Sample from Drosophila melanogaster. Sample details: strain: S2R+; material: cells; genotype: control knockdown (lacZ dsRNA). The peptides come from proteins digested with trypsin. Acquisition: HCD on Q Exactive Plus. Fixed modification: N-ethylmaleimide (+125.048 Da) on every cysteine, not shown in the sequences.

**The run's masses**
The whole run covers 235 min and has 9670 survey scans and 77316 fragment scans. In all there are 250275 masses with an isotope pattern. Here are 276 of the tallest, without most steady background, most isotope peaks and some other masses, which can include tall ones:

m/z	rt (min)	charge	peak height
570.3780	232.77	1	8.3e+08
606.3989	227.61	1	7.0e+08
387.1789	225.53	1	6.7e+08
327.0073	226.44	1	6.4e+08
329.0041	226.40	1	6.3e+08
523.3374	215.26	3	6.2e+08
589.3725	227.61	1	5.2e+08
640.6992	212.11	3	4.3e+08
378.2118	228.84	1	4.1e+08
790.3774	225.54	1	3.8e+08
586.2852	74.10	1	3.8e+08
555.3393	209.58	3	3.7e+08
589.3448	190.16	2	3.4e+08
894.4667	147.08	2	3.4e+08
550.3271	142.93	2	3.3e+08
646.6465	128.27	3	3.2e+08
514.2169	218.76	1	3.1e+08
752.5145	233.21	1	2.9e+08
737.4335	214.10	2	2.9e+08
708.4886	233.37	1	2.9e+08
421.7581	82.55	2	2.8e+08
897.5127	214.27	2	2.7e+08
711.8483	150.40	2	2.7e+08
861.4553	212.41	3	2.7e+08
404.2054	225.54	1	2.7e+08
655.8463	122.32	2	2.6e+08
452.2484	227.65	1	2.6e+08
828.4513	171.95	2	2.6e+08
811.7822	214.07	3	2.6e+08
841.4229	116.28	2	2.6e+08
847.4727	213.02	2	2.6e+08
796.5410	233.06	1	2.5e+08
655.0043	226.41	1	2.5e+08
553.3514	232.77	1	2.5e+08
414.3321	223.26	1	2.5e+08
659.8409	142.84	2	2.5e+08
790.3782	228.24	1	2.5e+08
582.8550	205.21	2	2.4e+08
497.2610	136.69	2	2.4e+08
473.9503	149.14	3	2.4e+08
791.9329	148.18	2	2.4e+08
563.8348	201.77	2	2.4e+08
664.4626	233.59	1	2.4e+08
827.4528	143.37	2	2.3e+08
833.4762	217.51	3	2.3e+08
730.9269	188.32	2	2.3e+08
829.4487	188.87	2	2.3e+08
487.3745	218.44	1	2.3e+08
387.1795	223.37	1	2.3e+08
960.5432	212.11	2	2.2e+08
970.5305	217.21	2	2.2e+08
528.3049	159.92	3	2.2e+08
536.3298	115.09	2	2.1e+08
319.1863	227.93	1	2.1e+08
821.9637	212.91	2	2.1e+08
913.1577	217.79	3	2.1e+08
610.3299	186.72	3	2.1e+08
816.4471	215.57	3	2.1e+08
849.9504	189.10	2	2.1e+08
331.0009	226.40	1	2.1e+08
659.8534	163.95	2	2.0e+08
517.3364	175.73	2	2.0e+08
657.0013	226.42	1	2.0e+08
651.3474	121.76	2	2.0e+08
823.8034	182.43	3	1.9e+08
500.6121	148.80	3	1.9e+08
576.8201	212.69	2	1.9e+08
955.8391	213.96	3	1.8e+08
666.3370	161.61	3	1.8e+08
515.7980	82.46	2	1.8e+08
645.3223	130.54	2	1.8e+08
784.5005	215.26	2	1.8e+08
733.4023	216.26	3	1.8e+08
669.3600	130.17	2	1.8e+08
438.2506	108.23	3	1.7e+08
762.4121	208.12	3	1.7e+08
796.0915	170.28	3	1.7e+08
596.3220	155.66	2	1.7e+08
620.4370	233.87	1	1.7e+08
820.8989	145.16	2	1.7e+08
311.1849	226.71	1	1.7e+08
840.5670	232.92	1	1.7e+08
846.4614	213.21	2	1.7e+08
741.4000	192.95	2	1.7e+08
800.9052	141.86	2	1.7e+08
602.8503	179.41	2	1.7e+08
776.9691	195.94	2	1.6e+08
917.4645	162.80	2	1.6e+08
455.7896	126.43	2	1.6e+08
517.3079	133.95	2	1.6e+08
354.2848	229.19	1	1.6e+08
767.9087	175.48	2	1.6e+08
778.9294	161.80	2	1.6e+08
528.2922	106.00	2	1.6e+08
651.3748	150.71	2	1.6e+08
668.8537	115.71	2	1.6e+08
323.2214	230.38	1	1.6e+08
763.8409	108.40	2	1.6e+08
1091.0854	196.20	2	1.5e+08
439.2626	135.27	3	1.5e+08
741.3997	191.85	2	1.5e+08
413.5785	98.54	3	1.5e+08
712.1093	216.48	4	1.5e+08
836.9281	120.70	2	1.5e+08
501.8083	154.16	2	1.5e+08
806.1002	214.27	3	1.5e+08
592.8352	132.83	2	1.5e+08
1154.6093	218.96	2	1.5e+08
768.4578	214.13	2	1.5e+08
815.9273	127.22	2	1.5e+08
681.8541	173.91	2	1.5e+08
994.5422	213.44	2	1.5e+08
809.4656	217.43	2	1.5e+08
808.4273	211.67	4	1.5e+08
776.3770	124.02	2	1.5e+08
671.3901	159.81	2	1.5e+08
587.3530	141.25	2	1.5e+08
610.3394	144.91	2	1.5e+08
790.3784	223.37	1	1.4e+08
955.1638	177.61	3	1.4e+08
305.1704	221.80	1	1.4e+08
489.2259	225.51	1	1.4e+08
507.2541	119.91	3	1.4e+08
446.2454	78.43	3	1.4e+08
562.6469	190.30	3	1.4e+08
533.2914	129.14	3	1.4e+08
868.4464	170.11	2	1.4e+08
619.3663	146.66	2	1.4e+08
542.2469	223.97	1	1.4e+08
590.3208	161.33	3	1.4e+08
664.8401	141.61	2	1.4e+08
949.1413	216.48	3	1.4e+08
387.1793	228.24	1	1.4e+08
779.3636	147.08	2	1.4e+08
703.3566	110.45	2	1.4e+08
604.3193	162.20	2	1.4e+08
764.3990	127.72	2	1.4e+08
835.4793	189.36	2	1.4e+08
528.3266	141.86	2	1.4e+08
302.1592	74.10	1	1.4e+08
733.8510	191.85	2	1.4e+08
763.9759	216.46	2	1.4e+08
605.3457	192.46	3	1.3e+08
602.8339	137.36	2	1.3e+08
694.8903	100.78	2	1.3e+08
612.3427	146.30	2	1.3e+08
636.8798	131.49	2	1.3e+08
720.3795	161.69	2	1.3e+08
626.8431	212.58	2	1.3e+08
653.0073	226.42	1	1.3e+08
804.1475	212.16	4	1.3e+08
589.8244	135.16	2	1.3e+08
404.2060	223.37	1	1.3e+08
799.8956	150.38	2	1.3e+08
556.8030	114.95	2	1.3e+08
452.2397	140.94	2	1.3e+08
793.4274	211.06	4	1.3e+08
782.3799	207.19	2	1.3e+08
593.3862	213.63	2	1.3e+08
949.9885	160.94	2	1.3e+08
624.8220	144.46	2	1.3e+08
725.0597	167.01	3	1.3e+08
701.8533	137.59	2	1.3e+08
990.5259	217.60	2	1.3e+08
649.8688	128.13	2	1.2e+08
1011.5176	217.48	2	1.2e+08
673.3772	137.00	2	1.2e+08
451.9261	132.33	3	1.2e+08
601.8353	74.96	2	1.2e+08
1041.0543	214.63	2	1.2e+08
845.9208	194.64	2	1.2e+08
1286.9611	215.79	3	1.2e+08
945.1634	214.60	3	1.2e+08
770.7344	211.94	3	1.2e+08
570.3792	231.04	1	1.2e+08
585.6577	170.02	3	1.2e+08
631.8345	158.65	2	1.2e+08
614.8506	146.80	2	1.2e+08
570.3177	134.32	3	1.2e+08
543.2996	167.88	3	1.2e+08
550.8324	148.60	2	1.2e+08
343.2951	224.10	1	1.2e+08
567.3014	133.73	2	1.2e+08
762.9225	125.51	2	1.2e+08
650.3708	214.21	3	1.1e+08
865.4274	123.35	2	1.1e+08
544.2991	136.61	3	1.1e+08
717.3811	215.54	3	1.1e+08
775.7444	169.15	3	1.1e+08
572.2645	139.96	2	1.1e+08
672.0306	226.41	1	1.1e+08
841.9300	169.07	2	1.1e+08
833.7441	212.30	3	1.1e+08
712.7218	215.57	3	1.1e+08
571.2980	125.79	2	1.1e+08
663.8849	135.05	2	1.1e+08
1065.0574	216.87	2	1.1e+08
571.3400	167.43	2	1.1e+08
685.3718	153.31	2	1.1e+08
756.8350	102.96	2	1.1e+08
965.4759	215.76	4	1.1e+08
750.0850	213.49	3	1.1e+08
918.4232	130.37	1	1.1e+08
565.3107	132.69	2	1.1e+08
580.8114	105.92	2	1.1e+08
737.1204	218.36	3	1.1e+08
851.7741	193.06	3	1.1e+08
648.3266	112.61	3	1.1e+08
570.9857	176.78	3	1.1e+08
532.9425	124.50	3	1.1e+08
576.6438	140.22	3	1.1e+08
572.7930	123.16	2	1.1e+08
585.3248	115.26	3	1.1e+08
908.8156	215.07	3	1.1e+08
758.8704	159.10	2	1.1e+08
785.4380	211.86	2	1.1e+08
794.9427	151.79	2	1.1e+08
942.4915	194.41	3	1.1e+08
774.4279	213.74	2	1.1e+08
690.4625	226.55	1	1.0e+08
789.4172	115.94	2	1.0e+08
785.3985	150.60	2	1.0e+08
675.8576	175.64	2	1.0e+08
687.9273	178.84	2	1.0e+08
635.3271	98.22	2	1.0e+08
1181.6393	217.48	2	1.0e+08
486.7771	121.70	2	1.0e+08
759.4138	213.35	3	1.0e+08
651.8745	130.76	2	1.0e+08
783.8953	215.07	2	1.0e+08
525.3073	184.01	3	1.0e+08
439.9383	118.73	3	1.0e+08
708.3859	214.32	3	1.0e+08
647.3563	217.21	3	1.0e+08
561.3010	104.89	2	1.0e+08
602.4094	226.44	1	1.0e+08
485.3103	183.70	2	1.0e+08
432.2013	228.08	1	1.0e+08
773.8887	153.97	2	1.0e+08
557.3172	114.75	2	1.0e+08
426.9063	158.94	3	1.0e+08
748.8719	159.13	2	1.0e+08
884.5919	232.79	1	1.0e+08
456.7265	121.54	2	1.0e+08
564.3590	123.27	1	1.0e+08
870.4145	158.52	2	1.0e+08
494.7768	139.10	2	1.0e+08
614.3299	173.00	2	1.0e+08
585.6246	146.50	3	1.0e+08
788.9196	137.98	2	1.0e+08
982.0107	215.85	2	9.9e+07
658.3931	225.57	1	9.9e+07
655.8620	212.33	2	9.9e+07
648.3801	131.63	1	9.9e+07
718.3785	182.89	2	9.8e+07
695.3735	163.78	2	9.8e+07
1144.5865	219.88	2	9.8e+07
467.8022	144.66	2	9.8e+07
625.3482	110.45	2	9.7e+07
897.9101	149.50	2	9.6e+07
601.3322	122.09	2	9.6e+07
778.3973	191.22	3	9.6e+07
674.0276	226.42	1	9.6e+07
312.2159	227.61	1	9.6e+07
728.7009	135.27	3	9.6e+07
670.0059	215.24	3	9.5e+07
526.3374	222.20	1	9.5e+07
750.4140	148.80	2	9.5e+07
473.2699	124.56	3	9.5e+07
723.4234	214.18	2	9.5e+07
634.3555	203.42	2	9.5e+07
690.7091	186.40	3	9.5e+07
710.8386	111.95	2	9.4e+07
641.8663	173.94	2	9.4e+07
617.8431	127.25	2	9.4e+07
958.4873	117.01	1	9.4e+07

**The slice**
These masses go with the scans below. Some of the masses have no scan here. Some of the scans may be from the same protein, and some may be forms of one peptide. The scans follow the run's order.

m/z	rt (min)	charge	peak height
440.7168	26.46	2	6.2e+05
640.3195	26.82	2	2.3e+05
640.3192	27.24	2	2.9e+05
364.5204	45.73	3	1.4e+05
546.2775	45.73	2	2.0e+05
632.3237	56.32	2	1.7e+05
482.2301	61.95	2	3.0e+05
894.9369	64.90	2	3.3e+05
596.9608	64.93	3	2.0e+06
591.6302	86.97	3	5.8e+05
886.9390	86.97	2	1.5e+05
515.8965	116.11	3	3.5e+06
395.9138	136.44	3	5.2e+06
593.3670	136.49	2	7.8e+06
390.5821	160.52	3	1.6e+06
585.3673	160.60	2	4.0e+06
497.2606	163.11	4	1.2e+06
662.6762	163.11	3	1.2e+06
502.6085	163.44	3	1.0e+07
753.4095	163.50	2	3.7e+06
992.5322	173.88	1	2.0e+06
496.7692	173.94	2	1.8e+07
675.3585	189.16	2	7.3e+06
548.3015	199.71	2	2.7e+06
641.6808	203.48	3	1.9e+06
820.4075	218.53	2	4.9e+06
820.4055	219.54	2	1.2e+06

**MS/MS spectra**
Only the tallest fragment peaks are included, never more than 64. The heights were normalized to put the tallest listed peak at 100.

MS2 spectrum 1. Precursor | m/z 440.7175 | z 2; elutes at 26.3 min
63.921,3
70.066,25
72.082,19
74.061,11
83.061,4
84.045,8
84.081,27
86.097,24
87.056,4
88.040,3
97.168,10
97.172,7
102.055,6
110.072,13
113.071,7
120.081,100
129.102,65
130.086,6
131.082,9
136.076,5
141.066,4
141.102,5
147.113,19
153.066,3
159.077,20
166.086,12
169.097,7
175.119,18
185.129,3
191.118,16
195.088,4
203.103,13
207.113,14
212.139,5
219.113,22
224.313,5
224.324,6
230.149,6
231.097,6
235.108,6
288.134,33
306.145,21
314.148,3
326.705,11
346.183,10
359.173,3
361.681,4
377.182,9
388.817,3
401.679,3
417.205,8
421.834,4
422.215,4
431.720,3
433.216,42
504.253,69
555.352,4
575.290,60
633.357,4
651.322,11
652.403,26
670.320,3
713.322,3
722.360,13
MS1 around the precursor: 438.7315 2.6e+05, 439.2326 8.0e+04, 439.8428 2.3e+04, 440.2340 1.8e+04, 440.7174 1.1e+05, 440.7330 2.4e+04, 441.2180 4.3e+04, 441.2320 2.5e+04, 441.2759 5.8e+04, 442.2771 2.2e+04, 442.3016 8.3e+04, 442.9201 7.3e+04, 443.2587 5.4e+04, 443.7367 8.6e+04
Ranked matches:
1) ASFAASGNR 0.99
Peak identities: 87.056 = immonium N, 120.081 = immonium F, 131.082 = a2, 141.066 = b2-H2O, 159.077 = b2, 175.119 = y1, 191.118 = int. FA-CO, 207.113 = int. SF-CO, 219.113 = int. FA, 235.108 = int. SF, 288.134 = b3-H2O, 306.145 = b3, 346.183 = y3, 359.173 = b4-H2O, 361.681 = y7++, 377.182 = b4, 433.216 = y4, 504.253 = y5, 575.290 = y6, 722.360 = y7

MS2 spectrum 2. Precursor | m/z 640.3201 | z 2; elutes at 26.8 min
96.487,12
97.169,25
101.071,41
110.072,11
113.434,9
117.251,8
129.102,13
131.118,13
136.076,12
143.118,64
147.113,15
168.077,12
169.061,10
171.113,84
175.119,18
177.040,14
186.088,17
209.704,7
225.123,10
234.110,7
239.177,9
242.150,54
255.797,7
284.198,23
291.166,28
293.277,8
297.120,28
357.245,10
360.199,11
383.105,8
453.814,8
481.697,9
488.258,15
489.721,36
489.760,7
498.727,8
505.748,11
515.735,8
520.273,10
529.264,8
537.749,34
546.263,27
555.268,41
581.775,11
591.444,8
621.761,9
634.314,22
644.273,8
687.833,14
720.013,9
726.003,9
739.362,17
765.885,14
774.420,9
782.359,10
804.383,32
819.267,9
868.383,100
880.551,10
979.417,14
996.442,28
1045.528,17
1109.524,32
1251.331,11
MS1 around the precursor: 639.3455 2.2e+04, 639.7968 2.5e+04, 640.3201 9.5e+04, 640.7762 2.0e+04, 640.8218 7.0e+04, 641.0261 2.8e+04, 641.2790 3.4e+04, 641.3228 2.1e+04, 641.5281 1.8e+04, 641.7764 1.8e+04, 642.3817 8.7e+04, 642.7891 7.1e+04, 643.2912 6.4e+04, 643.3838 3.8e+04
Ranked matches:
1) AVLQSM[Oxidation]NTQGSK 0.99
Peak identities: 101.071 = immonium Q, 129.102 = y1-H2O, 143.118 = a2, 147.113 = y1, 171.113 = b2, 186.088 = int. QG, 242.150 = int. LQ, 284.198 = b3, 291.166 = y3, 489.721 = y9-H2O++, 498.727 = y9++, 520.273 = y5, 546.263 = y10-H2O++, 555.268 = y10++, 634.314 = y6, 804.383 = y8-CH4SO, 868.383 = y8, 979.417 = y9-NH3, 996.442 = y9, 1045.528 = y10-CH4SO, 1109.524 = y10

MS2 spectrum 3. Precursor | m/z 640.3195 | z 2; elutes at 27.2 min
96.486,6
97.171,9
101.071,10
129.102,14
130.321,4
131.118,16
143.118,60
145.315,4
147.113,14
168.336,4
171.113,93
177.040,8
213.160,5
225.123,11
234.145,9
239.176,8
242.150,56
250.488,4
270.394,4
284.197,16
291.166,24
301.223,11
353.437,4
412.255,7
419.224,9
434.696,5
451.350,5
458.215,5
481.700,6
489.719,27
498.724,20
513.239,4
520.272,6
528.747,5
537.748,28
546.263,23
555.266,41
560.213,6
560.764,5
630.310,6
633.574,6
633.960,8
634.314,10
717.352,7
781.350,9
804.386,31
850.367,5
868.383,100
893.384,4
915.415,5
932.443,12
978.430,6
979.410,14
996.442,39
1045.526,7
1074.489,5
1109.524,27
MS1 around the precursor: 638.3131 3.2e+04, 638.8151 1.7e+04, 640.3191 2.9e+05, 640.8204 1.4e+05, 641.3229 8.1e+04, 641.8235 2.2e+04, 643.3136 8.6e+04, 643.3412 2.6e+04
The same precursor as scan 2 and at about the same time. The peaks in common include scan 2's y3, y5, y6, y8, y9, y9++, y10 and y10++.
Ranked matches:
1) AVLQSM[Oxidation]NTQGSK 0.99
Peak identities: 101.071 = immonium Q, 129.102 = y1-H2O, 143.118 = a2, 147.113 = y1, 171.113 = b2, 213.160 = int. VL, 234.145 = y2, 242.150 = int. LQ, 284.197 = b3, 291.166 = y3, 412.255 = b4, 419.224 = y4, 434.696 = y8++, 489.719 = y9-H2O++, 498.724 = y9++, 520.272 = y5, 546.263 = y10-H2O++, 555.266 = y10++, 634.314 = y6, 717.352 = y7-CH4SO, 781.350 = y7, 804.386 = y8-CH4SO, 850.367 = y8-H2O, 868.383 = y8, 932.443 = y9-CH4SO, 978.430 = y9-H2O, 979.410 = y9-NH3, 996.442 = y9, 1045.526 = y10-CH4SO, 1109.524 = y10

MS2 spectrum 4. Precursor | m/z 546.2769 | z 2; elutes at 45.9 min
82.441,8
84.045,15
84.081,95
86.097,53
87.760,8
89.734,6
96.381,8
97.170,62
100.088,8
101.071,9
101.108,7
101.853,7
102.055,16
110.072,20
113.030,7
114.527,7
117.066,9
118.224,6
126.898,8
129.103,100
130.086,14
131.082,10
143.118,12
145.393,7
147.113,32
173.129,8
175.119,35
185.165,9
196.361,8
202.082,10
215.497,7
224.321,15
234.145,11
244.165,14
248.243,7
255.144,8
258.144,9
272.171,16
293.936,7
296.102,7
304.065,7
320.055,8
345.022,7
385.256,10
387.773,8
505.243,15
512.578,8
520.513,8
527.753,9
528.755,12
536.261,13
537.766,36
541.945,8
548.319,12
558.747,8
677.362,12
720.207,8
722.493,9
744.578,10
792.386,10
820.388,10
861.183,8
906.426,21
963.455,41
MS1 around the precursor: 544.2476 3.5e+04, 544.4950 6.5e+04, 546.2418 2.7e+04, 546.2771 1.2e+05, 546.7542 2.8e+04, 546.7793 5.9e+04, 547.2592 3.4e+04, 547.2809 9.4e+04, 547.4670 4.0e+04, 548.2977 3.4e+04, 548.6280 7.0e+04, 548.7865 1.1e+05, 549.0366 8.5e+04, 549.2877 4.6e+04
Ranked matches:
1) KGNDEYIPR 0.99
Peak identities: 84.045 = immonium E-H2O, 84.081 = immonium K-NH3, 86.097 = immonium L/I, 101.108 = a1, 102.055 = immonium E, 175.119 = y1, 255.144 = y2-NH3, 272.171 = y2, 385.256 = y3, 537.766 = p-NH3++, 548.319 = y4, 677.362 = y5, 792.386 = y6, 820.388 = b7, 906.426 = y7, 963.455 = y8

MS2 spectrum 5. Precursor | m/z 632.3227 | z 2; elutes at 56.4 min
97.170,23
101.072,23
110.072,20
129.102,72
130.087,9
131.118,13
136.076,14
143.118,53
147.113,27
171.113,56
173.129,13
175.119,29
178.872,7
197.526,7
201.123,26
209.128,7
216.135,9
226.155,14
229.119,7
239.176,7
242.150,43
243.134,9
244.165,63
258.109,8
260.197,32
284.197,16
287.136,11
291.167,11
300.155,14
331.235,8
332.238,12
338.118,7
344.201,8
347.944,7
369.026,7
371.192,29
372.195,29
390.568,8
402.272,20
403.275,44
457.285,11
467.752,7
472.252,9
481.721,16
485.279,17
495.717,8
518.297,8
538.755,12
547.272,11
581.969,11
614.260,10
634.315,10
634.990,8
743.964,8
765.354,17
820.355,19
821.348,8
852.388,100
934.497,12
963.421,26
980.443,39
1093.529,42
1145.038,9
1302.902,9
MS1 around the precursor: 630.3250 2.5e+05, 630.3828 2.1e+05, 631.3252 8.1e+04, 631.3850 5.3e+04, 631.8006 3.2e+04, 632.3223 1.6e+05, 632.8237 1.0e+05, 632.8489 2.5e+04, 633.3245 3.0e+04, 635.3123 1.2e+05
Compared with scan 3, this peptide measures about 15.99 Da lighter. Recurring here: that scan's b2, b3, y1, y3 and y6. Shifted by that mass, divided by the ion's charge: that scan's y7 to 765.354, y8 to 852.388, y9 to 980.443, y10 to 1093.529, y10++ to 547.272.
Ranked matches:
1) AVLQSMNTQGSK 0.99
Peak identities: 101.072 = immonium Q, 129.102 = y1-H2O, 130.087 = y1-NH3, 143.118 = a2, 147.113 = y1, 171.113 = b2, 216.135 = y2-H2O, 284.197 = b3, 287.136 = int. TQG, 291.167 = y3, 481.721 = y9-H2O++, 538.755 = y10-NH3++, 547.272 = y10++, 634.315 = y6, 765.354 = y7, 852.388 = y8, 963.421 = y9-NH3, 980.443 = y9, 1093.529 = y10

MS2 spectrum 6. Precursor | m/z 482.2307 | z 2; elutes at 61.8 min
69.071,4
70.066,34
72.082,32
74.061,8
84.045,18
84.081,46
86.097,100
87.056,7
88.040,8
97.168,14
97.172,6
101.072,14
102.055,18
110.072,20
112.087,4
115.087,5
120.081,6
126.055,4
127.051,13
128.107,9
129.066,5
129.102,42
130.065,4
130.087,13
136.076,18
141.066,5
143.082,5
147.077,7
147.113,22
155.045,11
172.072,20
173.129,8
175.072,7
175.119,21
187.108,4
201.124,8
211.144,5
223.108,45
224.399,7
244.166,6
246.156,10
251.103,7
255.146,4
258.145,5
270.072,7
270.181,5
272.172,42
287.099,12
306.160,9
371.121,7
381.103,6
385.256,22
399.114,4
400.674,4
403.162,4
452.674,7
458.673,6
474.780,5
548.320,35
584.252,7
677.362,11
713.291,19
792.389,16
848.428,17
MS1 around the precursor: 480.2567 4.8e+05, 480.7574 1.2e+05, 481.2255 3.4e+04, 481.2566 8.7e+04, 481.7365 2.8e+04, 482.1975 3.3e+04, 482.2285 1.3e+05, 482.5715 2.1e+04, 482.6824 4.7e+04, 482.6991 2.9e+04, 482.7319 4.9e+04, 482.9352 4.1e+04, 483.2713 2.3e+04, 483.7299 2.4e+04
Relative to scan 4, the neutral mass is about 128.09 Da lighter. Recurring here: that scan's y1, y2, y3, y4, y5 and y6.
Ranked matches:
1) GNDEYIPR 0.99
Peak identities: 70.066 = immonium P, 84.045 = immonium E-H2O, 86.097 = immonium L/I, 87.056 = immonium N, 88.040 = immonium D, 102.055 = immonium E, 112.087 = immonium R-NH3, 136.076 = immonium Y, 155.045 = b2-NH3, 172.072 = b2, 175.119 = y1, 255.146 = y2-NH3, 270.072 = b3-NH3, 272.172 = y2, 287.099 = b3, 385.256 = y3, 399.114 = b4-NH3, 548.320 = y4, 677.362 = y5, 792.389 = y6

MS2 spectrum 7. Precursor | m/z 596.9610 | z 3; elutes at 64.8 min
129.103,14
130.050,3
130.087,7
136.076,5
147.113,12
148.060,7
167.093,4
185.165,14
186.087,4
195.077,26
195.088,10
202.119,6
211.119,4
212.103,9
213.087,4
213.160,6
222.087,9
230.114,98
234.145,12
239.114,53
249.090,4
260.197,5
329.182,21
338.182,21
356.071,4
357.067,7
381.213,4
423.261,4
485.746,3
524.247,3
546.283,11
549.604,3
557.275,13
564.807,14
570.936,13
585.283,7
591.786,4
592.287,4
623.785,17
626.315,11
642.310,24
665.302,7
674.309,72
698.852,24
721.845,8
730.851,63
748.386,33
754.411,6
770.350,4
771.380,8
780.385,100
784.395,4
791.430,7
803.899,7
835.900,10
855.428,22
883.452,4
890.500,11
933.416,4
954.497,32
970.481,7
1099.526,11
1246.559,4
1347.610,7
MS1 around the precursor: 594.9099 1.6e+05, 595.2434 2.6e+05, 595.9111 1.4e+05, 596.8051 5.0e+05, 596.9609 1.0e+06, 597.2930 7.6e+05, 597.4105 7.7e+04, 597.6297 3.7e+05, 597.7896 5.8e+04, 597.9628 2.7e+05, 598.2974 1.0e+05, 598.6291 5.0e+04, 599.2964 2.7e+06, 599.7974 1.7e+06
Ranked matches:
1) TQVITM[Oxidation]ESEKGSTFSK 0.99
Peak identities: 129.103 = y1-H2O, 130.087 = y1-NH3, 147.113 = y1, 185.165 = int. VI-CO, 202.119 = a2, 212.103 = b2-H2O, 213.087 = b2-NH3, 213.160 = int. VI, 230.114 = b2, 234.145 = y2, 249.090 = int. TM[Oxidation], 329.182 = b3, 381.213 = y3, 485.746 = y9++, 591.786 = y11-CH4SO++, 592.287 = y11-CH4SO++ iso1, 623.785 = y11++, 626.315 = y6, 642.310 = y12-CH4SO++, 665.302 = y12-H2O++, 674.309 = y12++, 698.852 = y13-CH4SO++, 721.845 = y13-H2O++, 730.851 = y13++, 748.386 = y14-CH4SO++, 754.411 = y7, 771.380 = y14-H2O++, 780.385 = y14++, 835.900 = y15-NH3++, 883.452 = y8, 970.481 = y9, 1099.526 = y10, 1246.559 = y11, 1347.610 = y12
Apparently also in the isolation window: THVADM[Oxidation]VYIK, charge 2, m/z 596.81; its peaks: 239.114 = b2, 260.197 = y2, 338.182 = b3, 423.261 = y3, 524.247 = b5, 770.350 = b7, 784.395 = y6, 855.428 = y7, 933.416 = b8, 954.497 = y8

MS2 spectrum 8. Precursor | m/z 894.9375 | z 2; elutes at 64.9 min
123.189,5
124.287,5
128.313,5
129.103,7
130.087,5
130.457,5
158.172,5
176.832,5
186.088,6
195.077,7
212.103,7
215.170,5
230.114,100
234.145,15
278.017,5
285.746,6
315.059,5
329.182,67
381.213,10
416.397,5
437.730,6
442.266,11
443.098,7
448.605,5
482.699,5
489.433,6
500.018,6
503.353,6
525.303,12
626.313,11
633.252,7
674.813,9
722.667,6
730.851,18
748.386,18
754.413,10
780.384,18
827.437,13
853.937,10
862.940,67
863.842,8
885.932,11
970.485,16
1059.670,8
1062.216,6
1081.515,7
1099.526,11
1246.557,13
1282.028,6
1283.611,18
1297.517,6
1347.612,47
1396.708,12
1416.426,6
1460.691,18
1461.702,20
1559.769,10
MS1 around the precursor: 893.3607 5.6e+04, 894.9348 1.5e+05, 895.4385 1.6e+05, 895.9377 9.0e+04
The same neutral mass as scan 7, in a different charge state and at about the same time. The peaks in common include that scan's y6, y7, y9, y10, y11, y12, y13++ and y14++.
Ranked matches:
1) TQVITM[Oxidation]ESEKGSTFSK 0.99
Peak identities: 129.103 = y1-H2O, 130.087 = y1-NH3, 212.103 = b2-H2O, 230.114 = b2, 234.145 = y2, 329.182 = b3, 381.213 = y3, 442.266 = b4, 525.303 = b5-H2O, 626.313 = y6, 730.851 = y13++, 748.386 = y14-CH4SO++, 754.413 = y7, 780.384 = y14++, 862.940 = p-CH4SO++, 885.932 = p-H2O++, 970.485 = y9, 1081.515 = y10-H2O, 1099.526 = y10, 1246.557 = y11, 1283.611 = y12-CH4SO, 1347.612 = y12, 1460.691 = y13, 1461.702 = y13 iso1, 1559.769 = y14

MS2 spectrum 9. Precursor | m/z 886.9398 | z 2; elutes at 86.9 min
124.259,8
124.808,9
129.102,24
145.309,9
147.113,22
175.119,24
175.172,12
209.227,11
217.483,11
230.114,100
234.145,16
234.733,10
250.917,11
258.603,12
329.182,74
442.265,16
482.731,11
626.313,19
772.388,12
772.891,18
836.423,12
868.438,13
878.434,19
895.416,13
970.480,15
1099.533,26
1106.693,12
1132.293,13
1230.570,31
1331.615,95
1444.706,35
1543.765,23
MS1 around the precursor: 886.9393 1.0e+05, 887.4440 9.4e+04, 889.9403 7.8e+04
Relative to scan 8, the neutral mass is about 16.00 Da lighter. Recurring here: scan 8's b2, b3, b4, y2, y6, y9 and y10. Shifted by that mass, divided by the ion's charge: that scan's y11 to 1230.570, y12 to 1331.615, y13 to 1444.706, y14 to 1543.765, y14++ to 772.388.
Ranked matches:
1) TQVITMESEKGSTFSK 0.99
Peak identities: 129.102 = y1-H2O, 147.113 = y1, 230.114 = b2, 234.145 = y2, 329.182 = b3, 442.265 = b4, 626.313 = y6, 772.388 = y14++, 772.891 = y14++ iso1, 836.423 = y15++, 878.434 = p-NH3++, 970.480 = y9, 1099.533 = y10, 1230.570 = y11, 1331.615 = y12, 1444.706 = y13, 1543.765 = y14

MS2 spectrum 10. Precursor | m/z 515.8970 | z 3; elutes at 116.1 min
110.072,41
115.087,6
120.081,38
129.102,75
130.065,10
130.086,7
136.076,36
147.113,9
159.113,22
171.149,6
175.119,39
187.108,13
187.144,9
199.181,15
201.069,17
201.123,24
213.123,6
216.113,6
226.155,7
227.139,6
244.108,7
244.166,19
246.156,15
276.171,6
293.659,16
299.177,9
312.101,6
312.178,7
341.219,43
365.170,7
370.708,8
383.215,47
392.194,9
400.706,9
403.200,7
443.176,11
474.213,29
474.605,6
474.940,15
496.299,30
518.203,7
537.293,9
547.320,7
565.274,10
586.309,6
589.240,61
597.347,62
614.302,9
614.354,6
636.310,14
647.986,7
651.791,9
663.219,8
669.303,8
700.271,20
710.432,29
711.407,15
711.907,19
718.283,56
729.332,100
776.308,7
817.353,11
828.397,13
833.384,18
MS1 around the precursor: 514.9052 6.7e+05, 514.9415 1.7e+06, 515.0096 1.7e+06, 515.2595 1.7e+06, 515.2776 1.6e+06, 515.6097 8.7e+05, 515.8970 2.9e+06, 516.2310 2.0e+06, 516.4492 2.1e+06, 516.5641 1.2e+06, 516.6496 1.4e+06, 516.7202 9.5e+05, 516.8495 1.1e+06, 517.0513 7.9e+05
Ranked matches:
1) GWRDVDVEDCAR 0.99
Peak identities: 175.119 = y1, 216.113 = a2, 244.108 = b2, 246.156 = y2, 365.170 = b6++, 474.213 = y3, 586.309 = a5, 589.240 = y4, 614.302 = b5, 651.791 = y10++, 700.271 = y5-H2O, 718.283 = y5, 729.332 = b6, 817.353 = y6, 828.397 = b7
Apparently also in the isolation window: FKECTVLTIAHR, charge 3, m/z 514.94; its peaks: 276.171 = b2, 312.178 = y2, 383.215 = y3, 496.299 = y4, 597.347 = y5, 710.432 = y6, 833.384 = b6

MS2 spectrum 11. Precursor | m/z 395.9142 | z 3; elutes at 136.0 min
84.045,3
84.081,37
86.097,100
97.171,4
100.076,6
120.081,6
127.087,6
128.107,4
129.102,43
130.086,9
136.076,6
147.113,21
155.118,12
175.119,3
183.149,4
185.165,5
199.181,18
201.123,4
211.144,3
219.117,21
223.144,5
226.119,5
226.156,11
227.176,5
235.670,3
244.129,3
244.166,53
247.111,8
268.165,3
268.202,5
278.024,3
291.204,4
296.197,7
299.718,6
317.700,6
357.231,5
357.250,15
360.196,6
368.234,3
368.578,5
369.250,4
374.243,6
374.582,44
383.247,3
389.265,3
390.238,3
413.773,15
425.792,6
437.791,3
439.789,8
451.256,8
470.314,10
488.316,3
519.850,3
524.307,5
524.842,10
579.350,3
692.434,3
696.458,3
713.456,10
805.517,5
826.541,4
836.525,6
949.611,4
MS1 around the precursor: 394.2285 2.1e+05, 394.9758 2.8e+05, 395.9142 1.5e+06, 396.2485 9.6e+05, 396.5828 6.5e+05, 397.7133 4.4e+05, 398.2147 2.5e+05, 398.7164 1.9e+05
Ranked matches:
1) M[Oxidation]VLIDKLLPK 0.99
Peak identities: 84.081 = immonium K-NH3, 86.097 = immonium L/I, 129.102 = y1-H2O, 130.086 = y1-NH3, 147.113 = y1, 183.149 = int. LP-CO, 199.181 = int. LI-CO, 211.144 = int. LP, 219.117 = a2, 226.156 = y2-H2O, 227.176 = int. LI, 235.670 = y4++, 244.129 = int. DK, 244.166 = y2, 247.111 = b2, 291.204 = y5-NH3++, 296.197 = b3-CH4SO, 299.718 = y5++, 357.231 = y6++, 357.250 = y3, 360.196 = b3, 374.582 = p-CH4SO+++, 390.238 = p-NH3+++, 413.773 = y7++, 470.314 = y8++, 519.850 = y9++, 524.307 = b5-CH4SO, 713.456 = y6, 826.541 = y7

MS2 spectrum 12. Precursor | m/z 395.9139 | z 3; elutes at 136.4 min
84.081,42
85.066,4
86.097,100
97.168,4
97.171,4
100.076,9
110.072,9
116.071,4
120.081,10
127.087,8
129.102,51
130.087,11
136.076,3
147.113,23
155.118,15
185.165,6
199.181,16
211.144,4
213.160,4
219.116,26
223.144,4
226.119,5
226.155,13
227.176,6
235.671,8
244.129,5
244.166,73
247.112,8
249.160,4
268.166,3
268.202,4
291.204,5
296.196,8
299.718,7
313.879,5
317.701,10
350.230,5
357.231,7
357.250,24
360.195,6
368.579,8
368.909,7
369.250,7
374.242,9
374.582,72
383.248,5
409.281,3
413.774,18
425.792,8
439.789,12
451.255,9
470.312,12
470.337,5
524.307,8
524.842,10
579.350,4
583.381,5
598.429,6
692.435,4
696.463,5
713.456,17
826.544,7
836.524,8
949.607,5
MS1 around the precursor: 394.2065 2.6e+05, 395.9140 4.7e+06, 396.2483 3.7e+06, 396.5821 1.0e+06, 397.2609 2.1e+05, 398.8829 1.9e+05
Same precursor as scan 11 and at about the same time. Recurring here: that scan's y3, y4++, y5++, y6, y6++, y7, y7++ and y8++.
Ranked matches:
1) M[Oxidation]VLIDKLLPK 0.99
Peak identities: 84.081 = immonium K-NH3, 86.097 = immonium L/I, 129.102 = y1-H2O, 130.087 = y1-NH3, 147.113 = y1, 185.165 = int. VL-CO, 199.181 = int. LI-CO, 211.144 = int. LP, 213.160 = int. VL, 219.116 = a2, 226.155 = y2-H2O, 227.176 = int. LI, 235.671 = y4++, 244.129 = int. DK, 244.166 = y2, 247.112 = b2, 291.204 = y5-NH3++, 296.196 = b3-CH4SO, 299.718 = y5++, 313.879 = y8+++, 357.231 = y6++, 357.250 = y3, 360.195 = b3, 374.582 = p-CH4SO+++, 409.281 = b4-CH4SO, 413.774 = y7++, 470.312 = y8++, 470.337 = y4, 524.307 = b5-CH4SO, 598.429 = y5, 713.456 = y6, 826.544 = y7

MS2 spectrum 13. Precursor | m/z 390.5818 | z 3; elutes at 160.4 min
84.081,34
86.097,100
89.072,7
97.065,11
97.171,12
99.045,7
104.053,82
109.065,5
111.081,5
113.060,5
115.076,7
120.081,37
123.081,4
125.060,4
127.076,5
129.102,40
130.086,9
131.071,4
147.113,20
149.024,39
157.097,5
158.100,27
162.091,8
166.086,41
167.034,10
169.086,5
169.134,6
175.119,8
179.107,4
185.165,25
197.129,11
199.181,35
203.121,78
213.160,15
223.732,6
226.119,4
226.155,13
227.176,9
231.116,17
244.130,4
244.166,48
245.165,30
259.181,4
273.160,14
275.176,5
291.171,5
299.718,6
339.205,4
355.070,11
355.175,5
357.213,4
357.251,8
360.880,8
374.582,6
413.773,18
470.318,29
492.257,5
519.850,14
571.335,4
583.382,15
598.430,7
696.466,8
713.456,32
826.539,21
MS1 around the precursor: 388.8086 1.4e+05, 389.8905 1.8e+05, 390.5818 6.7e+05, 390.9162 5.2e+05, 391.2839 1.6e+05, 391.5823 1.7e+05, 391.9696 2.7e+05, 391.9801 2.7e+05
Relative to scan 12, the neutral mass is about 16.00 Da lighter. Recurring here: that scan's y2, y3, y5, y5++, y6, y7, y7++ and y8++. Moved by the same mass: scan 12's b2 to 231.116.
Ranked matches:
1) MVLIDKLLPK 0.99
Peak identities: 84.081 = immonium K-NH3, 86.097 = immonium L/I, 104.053 = immonium M, 129.102 = y1-H2O, 130.086 = y1-NH3, 147.113 = y1, 185.165 = int. VL-CO, 199.181 = int. LI-CO, 203.121 = a2, 213.160 = int. VL, 226.155 = y2-H2O, 227.176 = int. LI, 231.116 = b2, 244.130 = int. DK, 244.166 = y2, 299.718 = y5++, 357.213 = int. IDK, 357.251 = y3, 413.773 = y7++, 470.318 = y8++, 519.850 = y9++, 598.430 = y5, 713.456 = y6, 826.539 = y7

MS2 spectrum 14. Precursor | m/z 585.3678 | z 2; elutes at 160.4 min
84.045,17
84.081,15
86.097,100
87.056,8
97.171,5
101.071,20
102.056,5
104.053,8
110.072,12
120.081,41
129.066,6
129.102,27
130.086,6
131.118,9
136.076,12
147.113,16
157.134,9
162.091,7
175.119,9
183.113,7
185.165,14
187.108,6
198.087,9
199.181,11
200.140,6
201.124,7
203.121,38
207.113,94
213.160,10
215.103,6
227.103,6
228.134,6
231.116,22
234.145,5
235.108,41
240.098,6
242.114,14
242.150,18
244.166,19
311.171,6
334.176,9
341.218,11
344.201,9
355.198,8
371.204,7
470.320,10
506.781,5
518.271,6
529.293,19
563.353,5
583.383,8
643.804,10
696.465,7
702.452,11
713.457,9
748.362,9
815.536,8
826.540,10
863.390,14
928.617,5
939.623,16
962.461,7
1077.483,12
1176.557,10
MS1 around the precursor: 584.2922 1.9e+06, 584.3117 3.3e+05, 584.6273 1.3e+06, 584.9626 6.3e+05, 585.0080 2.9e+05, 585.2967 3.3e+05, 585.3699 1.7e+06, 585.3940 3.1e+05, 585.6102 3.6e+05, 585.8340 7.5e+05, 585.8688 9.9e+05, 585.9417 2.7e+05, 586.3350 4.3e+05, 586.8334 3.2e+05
The same neutral mass as scan 13, at another charge and at about the same time. Recurring here: scan 13's b2, y1, y2, y6, y7 and y8++.
Ranked matches:
1) MVLIDKLLPK 0.98
Peak identities: 84.081 = immonium K-NH3, 86.097 = immonium L/I, 104.053 = immonium M, 129.102 = y1-H2O, 130.086 = y1-NH3, 147.113 = y1, 203.121 = a2, 231.116 = b2, 244.166 = y2, 344.201 = b3, 470.320 = y8++, 713.457 = y6, 826.540 = y7, 939.623 = y8
Apparently also in the isolation window: SFVLQVDVDTEFHSK, charge 3, m/z 584.29; its peaks: 234.145 = y2, 235.108 = b2, 334.176 = b3, 371.204 = y3, 518.271 = y4, 748.362 = y6, 863.390 = y7, 962.461 = y8, 1077.483 = y9, 1176.557 = y10

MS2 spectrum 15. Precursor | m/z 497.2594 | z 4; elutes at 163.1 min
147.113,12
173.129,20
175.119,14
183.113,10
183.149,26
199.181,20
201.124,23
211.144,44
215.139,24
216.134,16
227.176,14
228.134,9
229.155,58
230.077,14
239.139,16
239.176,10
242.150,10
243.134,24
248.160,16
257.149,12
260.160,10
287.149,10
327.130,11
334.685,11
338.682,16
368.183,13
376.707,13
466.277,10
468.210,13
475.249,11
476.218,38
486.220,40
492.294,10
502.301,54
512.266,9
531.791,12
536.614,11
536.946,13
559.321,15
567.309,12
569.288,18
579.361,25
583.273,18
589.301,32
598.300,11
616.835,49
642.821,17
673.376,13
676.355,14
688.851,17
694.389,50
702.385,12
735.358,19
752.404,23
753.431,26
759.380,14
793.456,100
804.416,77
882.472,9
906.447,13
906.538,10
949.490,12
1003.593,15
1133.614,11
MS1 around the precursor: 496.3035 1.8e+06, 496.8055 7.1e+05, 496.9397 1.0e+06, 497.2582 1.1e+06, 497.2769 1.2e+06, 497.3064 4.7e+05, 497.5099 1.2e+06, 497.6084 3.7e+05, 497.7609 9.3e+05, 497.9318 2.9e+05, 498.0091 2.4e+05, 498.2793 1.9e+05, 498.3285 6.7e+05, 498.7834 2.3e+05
Ranked matches:
1) YSKPGSDRFVFLLCTK 0.90
Peak identities: 147.113 = y1, 248.160 = y2, 476.218 = y3, 536.614 = y13+++, 536.946 = y13+++ iso1, 569.288 = b10++, 589.301 = y4, 642.821 = b11++, 702.385 = y5, 804.416 = y13++

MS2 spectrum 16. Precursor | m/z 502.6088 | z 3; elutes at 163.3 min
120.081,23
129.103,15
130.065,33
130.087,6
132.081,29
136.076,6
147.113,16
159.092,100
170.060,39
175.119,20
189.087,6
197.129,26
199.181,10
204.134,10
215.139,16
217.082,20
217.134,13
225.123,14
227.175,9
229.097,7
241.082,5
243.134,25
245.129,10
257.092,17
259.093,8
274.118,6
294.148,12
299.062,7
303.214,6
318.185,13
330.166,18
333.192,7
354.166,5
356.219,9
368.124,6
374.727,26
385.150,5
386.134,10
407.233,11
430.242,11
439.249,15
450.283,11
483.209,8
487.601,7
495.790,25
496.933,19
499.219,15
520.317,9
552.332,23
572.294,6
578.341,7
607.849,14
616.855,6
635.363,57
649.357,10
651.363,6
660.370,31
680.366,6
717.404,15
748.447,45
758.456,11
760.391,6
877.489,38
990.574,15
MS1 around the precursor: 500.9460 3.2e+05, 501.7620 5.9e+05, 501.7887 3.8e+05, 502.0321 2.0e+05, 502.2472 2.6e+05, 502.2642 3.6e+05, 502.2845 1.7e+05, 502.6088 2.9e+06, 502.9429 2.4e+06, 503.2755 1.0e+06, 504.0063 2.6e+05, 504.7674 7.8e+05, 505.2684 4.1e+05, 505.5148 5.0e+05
Ranked matches:
1) WSELLELGQFKR 0.99
Peak identities: 120.081 = immonium F, 159.092 = immonium W, 175.119 = y1, 189.087 = int. SE-CO, 199.181 = int. LL-CO, 215.139 = int. EL-CO, 217.082 = int. SE, 217.134 = y3-NH3++, 225.123 = int. EL-H2O, 227.175 = int. LL, 243.134 = int. EL, 274.118 = b2, 303.214 = y2, 318.185 = y5++, 330.166 = int. SEL, 356.219 = int. ELL, 374.727 = y6++, 385.150 = b3-H2O, 430.242 = y7-H2O++, 439.249 = y7++, 450.283 = y3, 495.790 = y8++, 496.933 = p-NH3+++, 552.332 = y9++, 578.341 = y4, 607.849 = y10-H2O++, 616.855 = y10++, 635.363 = y5, 651.363 = y11-H2O++, 660.370 = y11++, 748.447 = y6, 877.489 = y7, 990.574 = y8

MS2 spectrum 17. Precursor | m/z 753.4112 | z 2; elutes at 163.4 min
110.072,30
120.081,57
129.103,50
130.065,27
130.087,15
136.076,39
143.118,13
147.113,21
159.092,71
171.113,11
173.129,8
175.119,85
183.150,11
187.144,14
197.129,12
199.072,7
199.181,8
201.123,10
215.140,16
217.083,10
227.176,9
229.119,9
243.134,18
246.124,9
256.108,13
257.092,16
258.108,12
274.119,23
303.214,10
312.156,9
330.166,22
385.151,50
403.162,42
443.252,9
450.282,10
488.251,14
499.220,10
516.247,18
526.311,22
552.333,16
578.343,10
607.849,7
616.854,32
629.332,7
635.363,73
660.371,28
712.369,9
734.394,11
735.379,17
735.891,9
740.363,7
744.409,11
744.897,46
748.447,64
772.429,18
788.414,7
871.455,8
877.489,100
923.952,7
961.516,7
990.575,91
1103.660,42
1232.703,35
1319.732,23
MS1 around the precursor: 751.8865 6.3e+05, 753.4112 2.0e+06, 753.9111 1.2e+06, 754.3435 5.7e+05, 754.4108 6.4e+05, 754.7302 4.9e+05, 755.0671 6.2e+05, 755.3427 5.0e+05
Same neutral mass as scan 16, in a different charge state and at about the same time. Shared peaks include that scan's y4, y5, y6, y7, y8, y9++, y10++ and y11++.
Ranked matches:
1) WSELLELGQFKR 0.99
Peak identities: 120.081 = immonium F, 143.118 = int. LG-CO, 159.092 = immonium W, 171.113 = int. LG, 175.119 = y1, 199.072 = int. SE-H2O, 199.181 = int. LL-CO, 215.140 = int. EL-CO, 217.083 = int. SE, 227.176 = int. LL, 243.134 = int. EL, 246.124 = a2, 256.108 = b2-H2O, 274.119 = b2, 303.214 = y2, 312.156 = int. SEL-H2O, 330.166 = int. SEL, 385.151 = b3-H2O, 403.162 = b3, 443.252 = int. SELL, 450.282 = y3, 488.251 = a4, 516.247 = b4, 552.333 = y9++, 578.343 = y4, 607.849 = y10-H2O++, 616.854 = y10++, 629.332 = b5, 635.363 = y5, 660.371 = y11++, 740.363 = b6-H2O, 744.409 = p-H2O++, 744.897 = p-NH3++, 748.447 = y6, 871.455 = b7, 877.489 = y7, 990.575 = y8, 1103.660 = y9, 1232.703 = y10, 1319.732 = y11

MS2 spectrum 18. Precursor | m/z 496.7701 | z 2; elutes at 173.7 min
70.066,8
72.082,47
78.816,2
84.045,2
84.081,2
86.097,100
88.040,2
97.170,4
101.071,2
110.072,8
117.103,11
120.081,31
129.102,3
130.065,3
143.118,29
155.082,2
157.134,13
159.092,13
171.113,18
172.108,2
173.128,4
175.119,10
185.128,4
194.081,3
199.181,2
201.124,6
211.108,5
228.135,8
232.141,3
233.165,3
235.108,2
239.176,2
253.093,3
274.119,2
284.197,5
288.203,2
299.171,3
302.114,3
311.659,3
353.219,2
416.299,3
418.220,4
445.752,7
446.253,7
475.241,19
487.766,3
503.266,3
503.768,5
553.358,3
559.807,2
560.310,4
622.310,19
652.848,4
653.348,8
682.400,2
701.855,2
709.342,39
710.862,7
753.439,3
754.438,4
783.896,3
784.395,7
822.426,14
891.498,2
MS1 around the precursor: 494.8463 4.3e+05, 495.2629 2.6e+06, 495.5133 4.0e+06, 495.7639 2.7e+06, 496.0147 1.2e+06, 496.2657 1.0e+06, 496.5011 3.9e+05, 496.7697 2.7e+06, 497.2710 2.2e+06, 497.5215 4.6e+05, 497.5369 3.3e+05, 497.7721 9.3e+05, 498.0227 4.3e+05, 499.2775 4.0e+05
Ranked matches:
1) GLLSFGWGR 0.99
Peak identities: 86.097 = immonium L/I, 120.081 = immonium F, 143.118 = a2, 159.092 = immonium W, 171.113 = b2, 173.128 = int. LS-CO, 175.119 = y1, 201.124 = int. LS, 232.141 = y2, 235.108 = int. SF, 284.197 = b3, 311.659 = y5++, 353.219 = b4-H2O, 418.220 = y3, 475.241 = y4, 487.766 = p-H2O++, 622.310 = y5, 709.342 = y6, 822.426 = y7
Apparently also in the isolation window: VQALFDWLDHAEHKLR, charge 4, m/z 495.26; its peaks: 228.135 = b2, 288.203 = y2, 299.171 = b3, 416.299 = y3, 553.358 = y4, 682.400 = y5, 753.439 = y6

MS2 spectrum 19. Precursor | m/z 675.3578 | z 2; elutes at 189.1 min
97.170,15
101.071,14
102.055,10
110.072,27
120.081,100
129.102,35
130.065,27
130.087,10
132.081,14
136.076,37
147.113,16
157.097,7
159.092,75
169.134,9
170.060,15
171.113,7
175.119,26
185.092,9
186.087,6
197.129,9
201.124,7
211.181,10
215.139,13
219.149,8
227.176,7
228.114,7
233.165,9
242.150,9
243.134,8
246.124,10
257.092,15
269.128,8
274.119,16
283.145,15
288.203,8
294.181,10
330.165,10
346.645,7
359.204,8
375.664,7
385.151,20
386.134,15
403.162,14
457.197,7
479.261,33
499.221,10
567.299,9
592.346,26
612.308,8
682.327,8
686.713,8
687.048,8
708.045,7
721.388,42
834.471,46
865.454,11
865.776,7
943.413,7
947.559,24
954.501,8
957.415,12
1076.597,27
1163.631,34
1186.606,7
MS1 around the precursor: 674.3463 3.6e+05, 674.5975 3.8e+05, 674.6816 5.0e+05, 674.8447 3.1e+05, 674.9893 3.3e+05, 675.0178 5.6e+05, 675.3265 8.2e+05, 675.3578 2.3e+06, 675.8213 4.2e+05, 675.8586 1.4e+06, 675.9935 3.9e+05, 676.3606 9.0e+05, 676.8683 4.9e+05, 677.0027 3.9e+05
Relative to scan 16, this peptide measures about 156.10 Da lighter. Recurring here: scan 16's b2. Moved by the same mass: that scan's y2 to 147.113 (y1 here), y3 to 294.181 (y2 here), y5 to 479.261 (y4 here), y6 to 592.346 (y5 here), y7 to 721.388 (y6 here).
Ranked matches:
1) WSELLELGQFK 0.99
Peak identities: 101.071 = immonium Q, 102.055 = immonium E, 120.081 = immonium F, 129.102 = y1-H2O, 130.087 = y1-NH3, 147.113 = y1, 159.092 = immonium W, 171.113 = int. LG, 186.087 = int. GQ, 215.139 = int. EL-CO, 227.176 = int. LL, 243.134 = int. EL, 246.124 = a2, 274.119 = b2, 294.181 = y2, 330.165 = int. SEL, 385.151 = b3-H2O, 403.162 = b3, 479.261 = y4, 592.346 = y5, 721.388 = y6, 834.471 = y7, 947.559 = y8, 1076.597 = y9, 1163.631 = y10

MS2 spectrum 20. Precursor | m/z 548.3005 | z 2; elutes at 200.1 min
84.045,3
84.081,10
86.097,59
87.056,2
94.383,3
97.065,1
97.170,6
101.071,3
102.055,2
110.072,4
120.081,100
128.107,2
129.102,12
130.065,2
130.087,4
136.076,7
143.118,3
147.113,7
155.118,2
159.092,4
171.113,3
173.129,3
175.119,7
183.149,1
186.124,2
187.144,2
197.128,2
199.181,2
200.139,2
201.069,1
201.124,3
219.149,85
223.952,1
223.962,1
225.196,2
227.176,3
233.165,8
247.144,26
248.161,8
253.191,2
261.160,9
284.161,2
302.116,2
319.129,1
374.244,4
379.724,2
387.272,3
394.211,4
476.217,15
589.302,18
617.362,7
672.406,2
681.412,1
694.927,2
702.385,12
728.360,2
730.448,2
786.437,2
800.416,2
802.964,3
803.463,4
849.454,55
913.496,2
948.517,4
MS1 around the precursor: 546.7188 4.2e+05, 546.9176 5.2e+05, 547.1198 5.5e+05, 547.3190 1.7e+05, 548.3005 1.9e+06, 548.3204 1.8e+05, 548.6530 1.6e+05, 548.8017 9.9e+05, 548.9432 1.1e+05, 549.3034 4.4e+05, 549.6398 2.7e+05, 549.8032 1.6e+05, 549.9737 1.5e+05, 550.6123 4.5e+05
Against scan 15, this peptide measures about 890.42 Da lighter. Recurring here: that scan's y1, y2, y3, y4 and y5.
Ranked matches:
1) FVFLLCTK 0.99
Peak identities: 84.081 = immonium K-NH3, 86.097 = immonium L/I, 120.081 = immonium F, 129.102 = y1-H2O, 130.087 = y1-NH3, 147.113 = y1, 199.181 = int. LL-CO, 219.149 = a2, 227.176 = int. LL, 233.165 = int. FL-CO, 247.144 = b2, 248.161 = y2, 261.160 = int. FL, 374.244 = int. FLL, 394.211 = b3, 476.217 = y3, 589.302 = y4, 702.385 = y5, 849.454 = y6, 948.517 = y7

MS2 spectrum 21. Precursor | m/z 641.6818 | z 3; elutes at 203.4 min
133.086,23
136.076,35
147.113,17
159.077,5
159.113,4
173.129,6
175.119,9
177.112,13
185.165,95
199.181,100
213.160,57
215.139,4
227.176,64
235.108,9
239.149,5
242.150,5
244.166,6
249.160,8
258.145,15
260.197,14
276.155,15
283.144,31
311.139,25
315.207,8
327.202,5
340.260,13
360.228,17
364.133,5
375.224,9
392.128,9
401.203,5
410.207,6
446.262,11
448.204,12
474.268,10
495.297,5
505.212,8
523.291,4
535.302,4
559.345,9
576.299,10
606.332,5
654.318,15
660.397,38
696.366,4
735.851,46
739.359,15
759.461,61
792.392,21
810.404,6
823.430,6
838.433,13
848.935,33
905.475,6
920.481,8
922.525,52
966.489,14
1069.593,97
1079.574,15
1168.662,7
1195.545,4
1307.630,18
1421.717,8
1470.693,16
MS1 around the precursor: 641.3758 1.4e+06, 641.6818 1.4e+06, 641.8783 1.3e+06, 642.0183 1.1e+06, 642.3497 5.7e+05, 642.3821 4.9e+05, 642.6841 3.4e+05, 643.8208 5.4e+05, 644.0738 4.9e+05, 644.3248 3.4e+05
Ranked matches:
1) IILLYCLQVYKGDEK 0.99
Peak identities: 136.076 = immonium Y, 147.113 = y1, 199.181 = a2, 227.176 = b2, 242.150 = int. LQ, 258.145 = y2-H2O, 276.155 = y2, 340.260 = b3, 364.133 = int. YC-CO, 392.128 = int. YC, 448.204 = y4, 505.212 = int. LYC, 576.299 = y5, 654.318 = y10++, 735.851 = y11++, 739.359 = y6, 792.392 = y12++, 838.433 = y7, 848.935 = y13++, 905.475 = y14++, 966.489 = y8, 1079.574 = y9, 1307.630 = y10, 1470.693 = y11

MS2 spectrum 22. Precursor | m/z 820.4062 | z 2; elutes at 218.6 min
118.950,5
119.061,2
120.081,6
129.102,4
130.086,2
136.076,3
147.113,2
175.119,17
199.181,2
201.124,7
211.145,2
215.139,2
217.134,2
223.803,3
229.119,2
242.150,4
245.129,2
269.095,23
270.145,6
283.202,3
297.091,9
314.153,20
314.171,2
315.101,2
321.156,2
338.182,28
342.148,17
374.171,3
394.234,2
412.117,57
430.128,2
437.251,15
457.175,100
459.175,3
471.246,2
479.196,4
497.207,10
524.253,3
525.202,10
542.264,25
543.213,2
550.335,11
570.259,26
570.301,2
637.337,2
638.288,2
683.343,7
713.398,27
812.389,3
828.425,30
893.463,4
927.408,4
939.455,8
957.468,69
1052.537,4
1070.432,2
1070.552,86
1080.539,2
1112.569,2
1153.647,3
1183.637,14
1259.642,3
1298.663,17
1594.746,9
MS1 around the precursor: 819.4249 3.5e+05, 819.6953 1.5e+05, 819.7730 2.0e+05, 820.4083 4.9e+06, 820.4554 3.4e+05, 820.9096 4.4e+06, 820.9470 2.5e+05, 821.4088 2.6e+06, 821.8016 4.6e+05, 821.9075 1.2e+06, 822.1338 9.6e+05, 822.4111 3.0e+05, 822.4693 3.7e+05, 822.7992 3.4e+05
Ranked matches:
1) CLDILEDYLVYR 0.99
Peak identities: 136.076 = immonium Y, 175.119 = y1, 201.124 = int. LD-CO, 229.119 = int. LD, 314.153 = a2, 321.156 = y2-NH3, 338.182 = y2, 342.148 = b2, 437.251 = y3, 457.175 = b3, 471.246 = int. DILE, 542.264 = a4, 550.335 = y4, 570.259 = b4, 683.343 = b5, 713.398 = y5, 812.389 = b6, 828.425 = y6, 927.408 = b7, 939.455 = y7-H2O, 957.468 = y7, 1052.537 = y8-H2O, 1070.552 = y8, 1183.637 = y9, 1298.663 = y10

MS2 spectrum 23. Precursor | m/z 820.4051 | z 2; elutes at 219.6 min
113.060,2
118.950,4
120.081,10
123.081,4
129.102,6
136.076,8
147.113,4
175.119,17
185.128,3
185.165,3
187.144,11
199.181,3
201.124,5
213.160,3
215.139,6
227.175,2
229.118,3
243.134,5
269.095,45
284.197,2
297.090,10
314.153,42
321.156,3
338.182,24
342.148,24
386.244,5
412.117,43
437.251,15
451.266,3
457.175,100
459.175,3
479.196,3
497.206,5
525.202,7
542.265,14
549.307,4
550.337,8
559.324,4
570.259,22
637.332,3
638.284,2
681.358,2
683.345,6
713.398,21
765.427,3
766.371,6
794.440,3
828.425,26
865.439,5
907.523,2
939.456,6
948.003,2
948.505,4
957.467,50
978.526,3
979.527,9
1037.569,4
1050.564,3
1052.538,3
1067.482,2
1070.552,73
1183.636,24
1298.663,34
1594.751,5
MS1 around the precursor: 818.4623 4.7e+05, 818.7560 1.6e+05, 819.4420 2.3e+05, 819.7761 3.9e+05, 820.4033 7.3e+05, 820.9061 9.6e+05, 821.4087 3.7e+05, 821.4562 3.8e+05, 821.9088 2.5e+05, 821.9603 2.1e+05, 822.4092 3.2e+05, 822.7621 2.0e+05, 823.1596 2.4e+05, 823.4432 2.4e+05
Same precursor as scan 22. Recurring here: scan 22's y3, y4, y5, y6, y7, y8, y9 and y10.
Ranked matches:
1) CLDILEDYLVYR 0.99
Peak identities: 136.076 = immonium Y, 175.119 = y1, 185.165 = int. LV-CO, 199.181 = int. IL-CO, 201.124 = int. LD-CO, 213.160 = int. LV, 215.139 = int. LE-CO, 227.175 = int. IL, 229.118 = int. LD, 243.134 = int. LE, 314.153 = a2, 321.156 = y2-NH3, 338.182 = y2, 342.148 = b2, 437.251 = y3, 457.175 = b3, 542.265 = a4, 550.337 = y4, 570.259 = b4, 683.345 = b5, 713.398 = y5, 828.425 = y6, 939.456 = y7-H2O, 957.467 = y7, 1052.538 = y8-H2O, 1070.552 = y8, 1183.636 = y9, 1298.663 = y10

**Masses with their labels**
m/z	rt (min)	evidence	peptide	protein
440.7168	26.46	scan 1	ASFAASGNR	kis
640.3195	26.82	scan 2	AVLQSM[Oxidation]NTQGSK	kis
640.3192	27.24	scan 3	AVLQSM[Oxidation]NTQGSK	kis
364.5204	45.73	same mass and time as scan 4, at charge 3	KGNDEYIPR	kis
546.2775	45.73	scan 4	KGNDEYIPR	kis
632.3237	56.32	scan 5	AVLQSMNTQGSK	kis
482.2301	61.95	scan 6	GNDEYIPR	kis
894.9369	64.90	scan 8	TQVITM[Oxidation]ESEKGSTFSK	kis
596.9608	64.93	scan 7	TQVITM[Oxidation]ESEKGSTFSK	kis
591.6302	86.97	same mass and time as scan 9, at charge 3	TQVITMESEKGSTFSK	kis
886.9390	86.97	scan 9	TQVITMESEKGSTFSK	kis
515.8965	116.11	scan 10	GWRDVDVEDCAR	kis
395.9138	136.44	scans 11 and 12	M[Oxidation]VLIDKLLPK	kis
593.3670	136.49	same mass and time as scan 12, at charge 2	M[Oxidation]VLIDKLLPK	kis
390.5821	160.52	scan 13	MVLIDKLLPK	kis
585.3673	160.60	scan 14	MVLIDKLLPK	kis
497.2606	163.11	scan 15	YSKPGSDRFVFLLCTK	kis
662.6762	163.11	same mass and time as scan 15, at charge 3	YSKPGSDRFVFLLCTK	kis
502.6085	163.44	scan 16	WSELLELGQFKR	kis
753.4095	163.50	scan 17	WSELLELGQFKR	kis
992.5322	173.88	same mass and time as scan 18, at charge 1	GLLSFGWGR	kis
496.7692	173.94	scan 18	GLLSFGWGR	kis
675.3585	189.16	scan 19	WSELLELGQFK	kis
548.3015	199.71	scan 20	FVFLLCTK	kis
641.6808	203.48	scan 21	IILLYCLQVYKGDEK	kis
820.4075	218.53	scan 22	CLDILEDYLVYR	kis
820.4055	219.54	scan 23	CLDILEDYLVYR	kis

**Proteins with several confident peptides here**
- Scans 1, 2, 3, 4, 5, 6, 7, 8, 9, 10, 11, 12, 13, 14, 15, 16, 17, 18, 19, 20, 21, 22 and 23: 14 peptides of Kismet, isoform C (kis, B7Z002). These scans cover residues 2352-2361, 2378-2389, 2412-2427, 2497-2508, 2555-2579, 2668-2676 and 2705-2752 of its 5517 residues.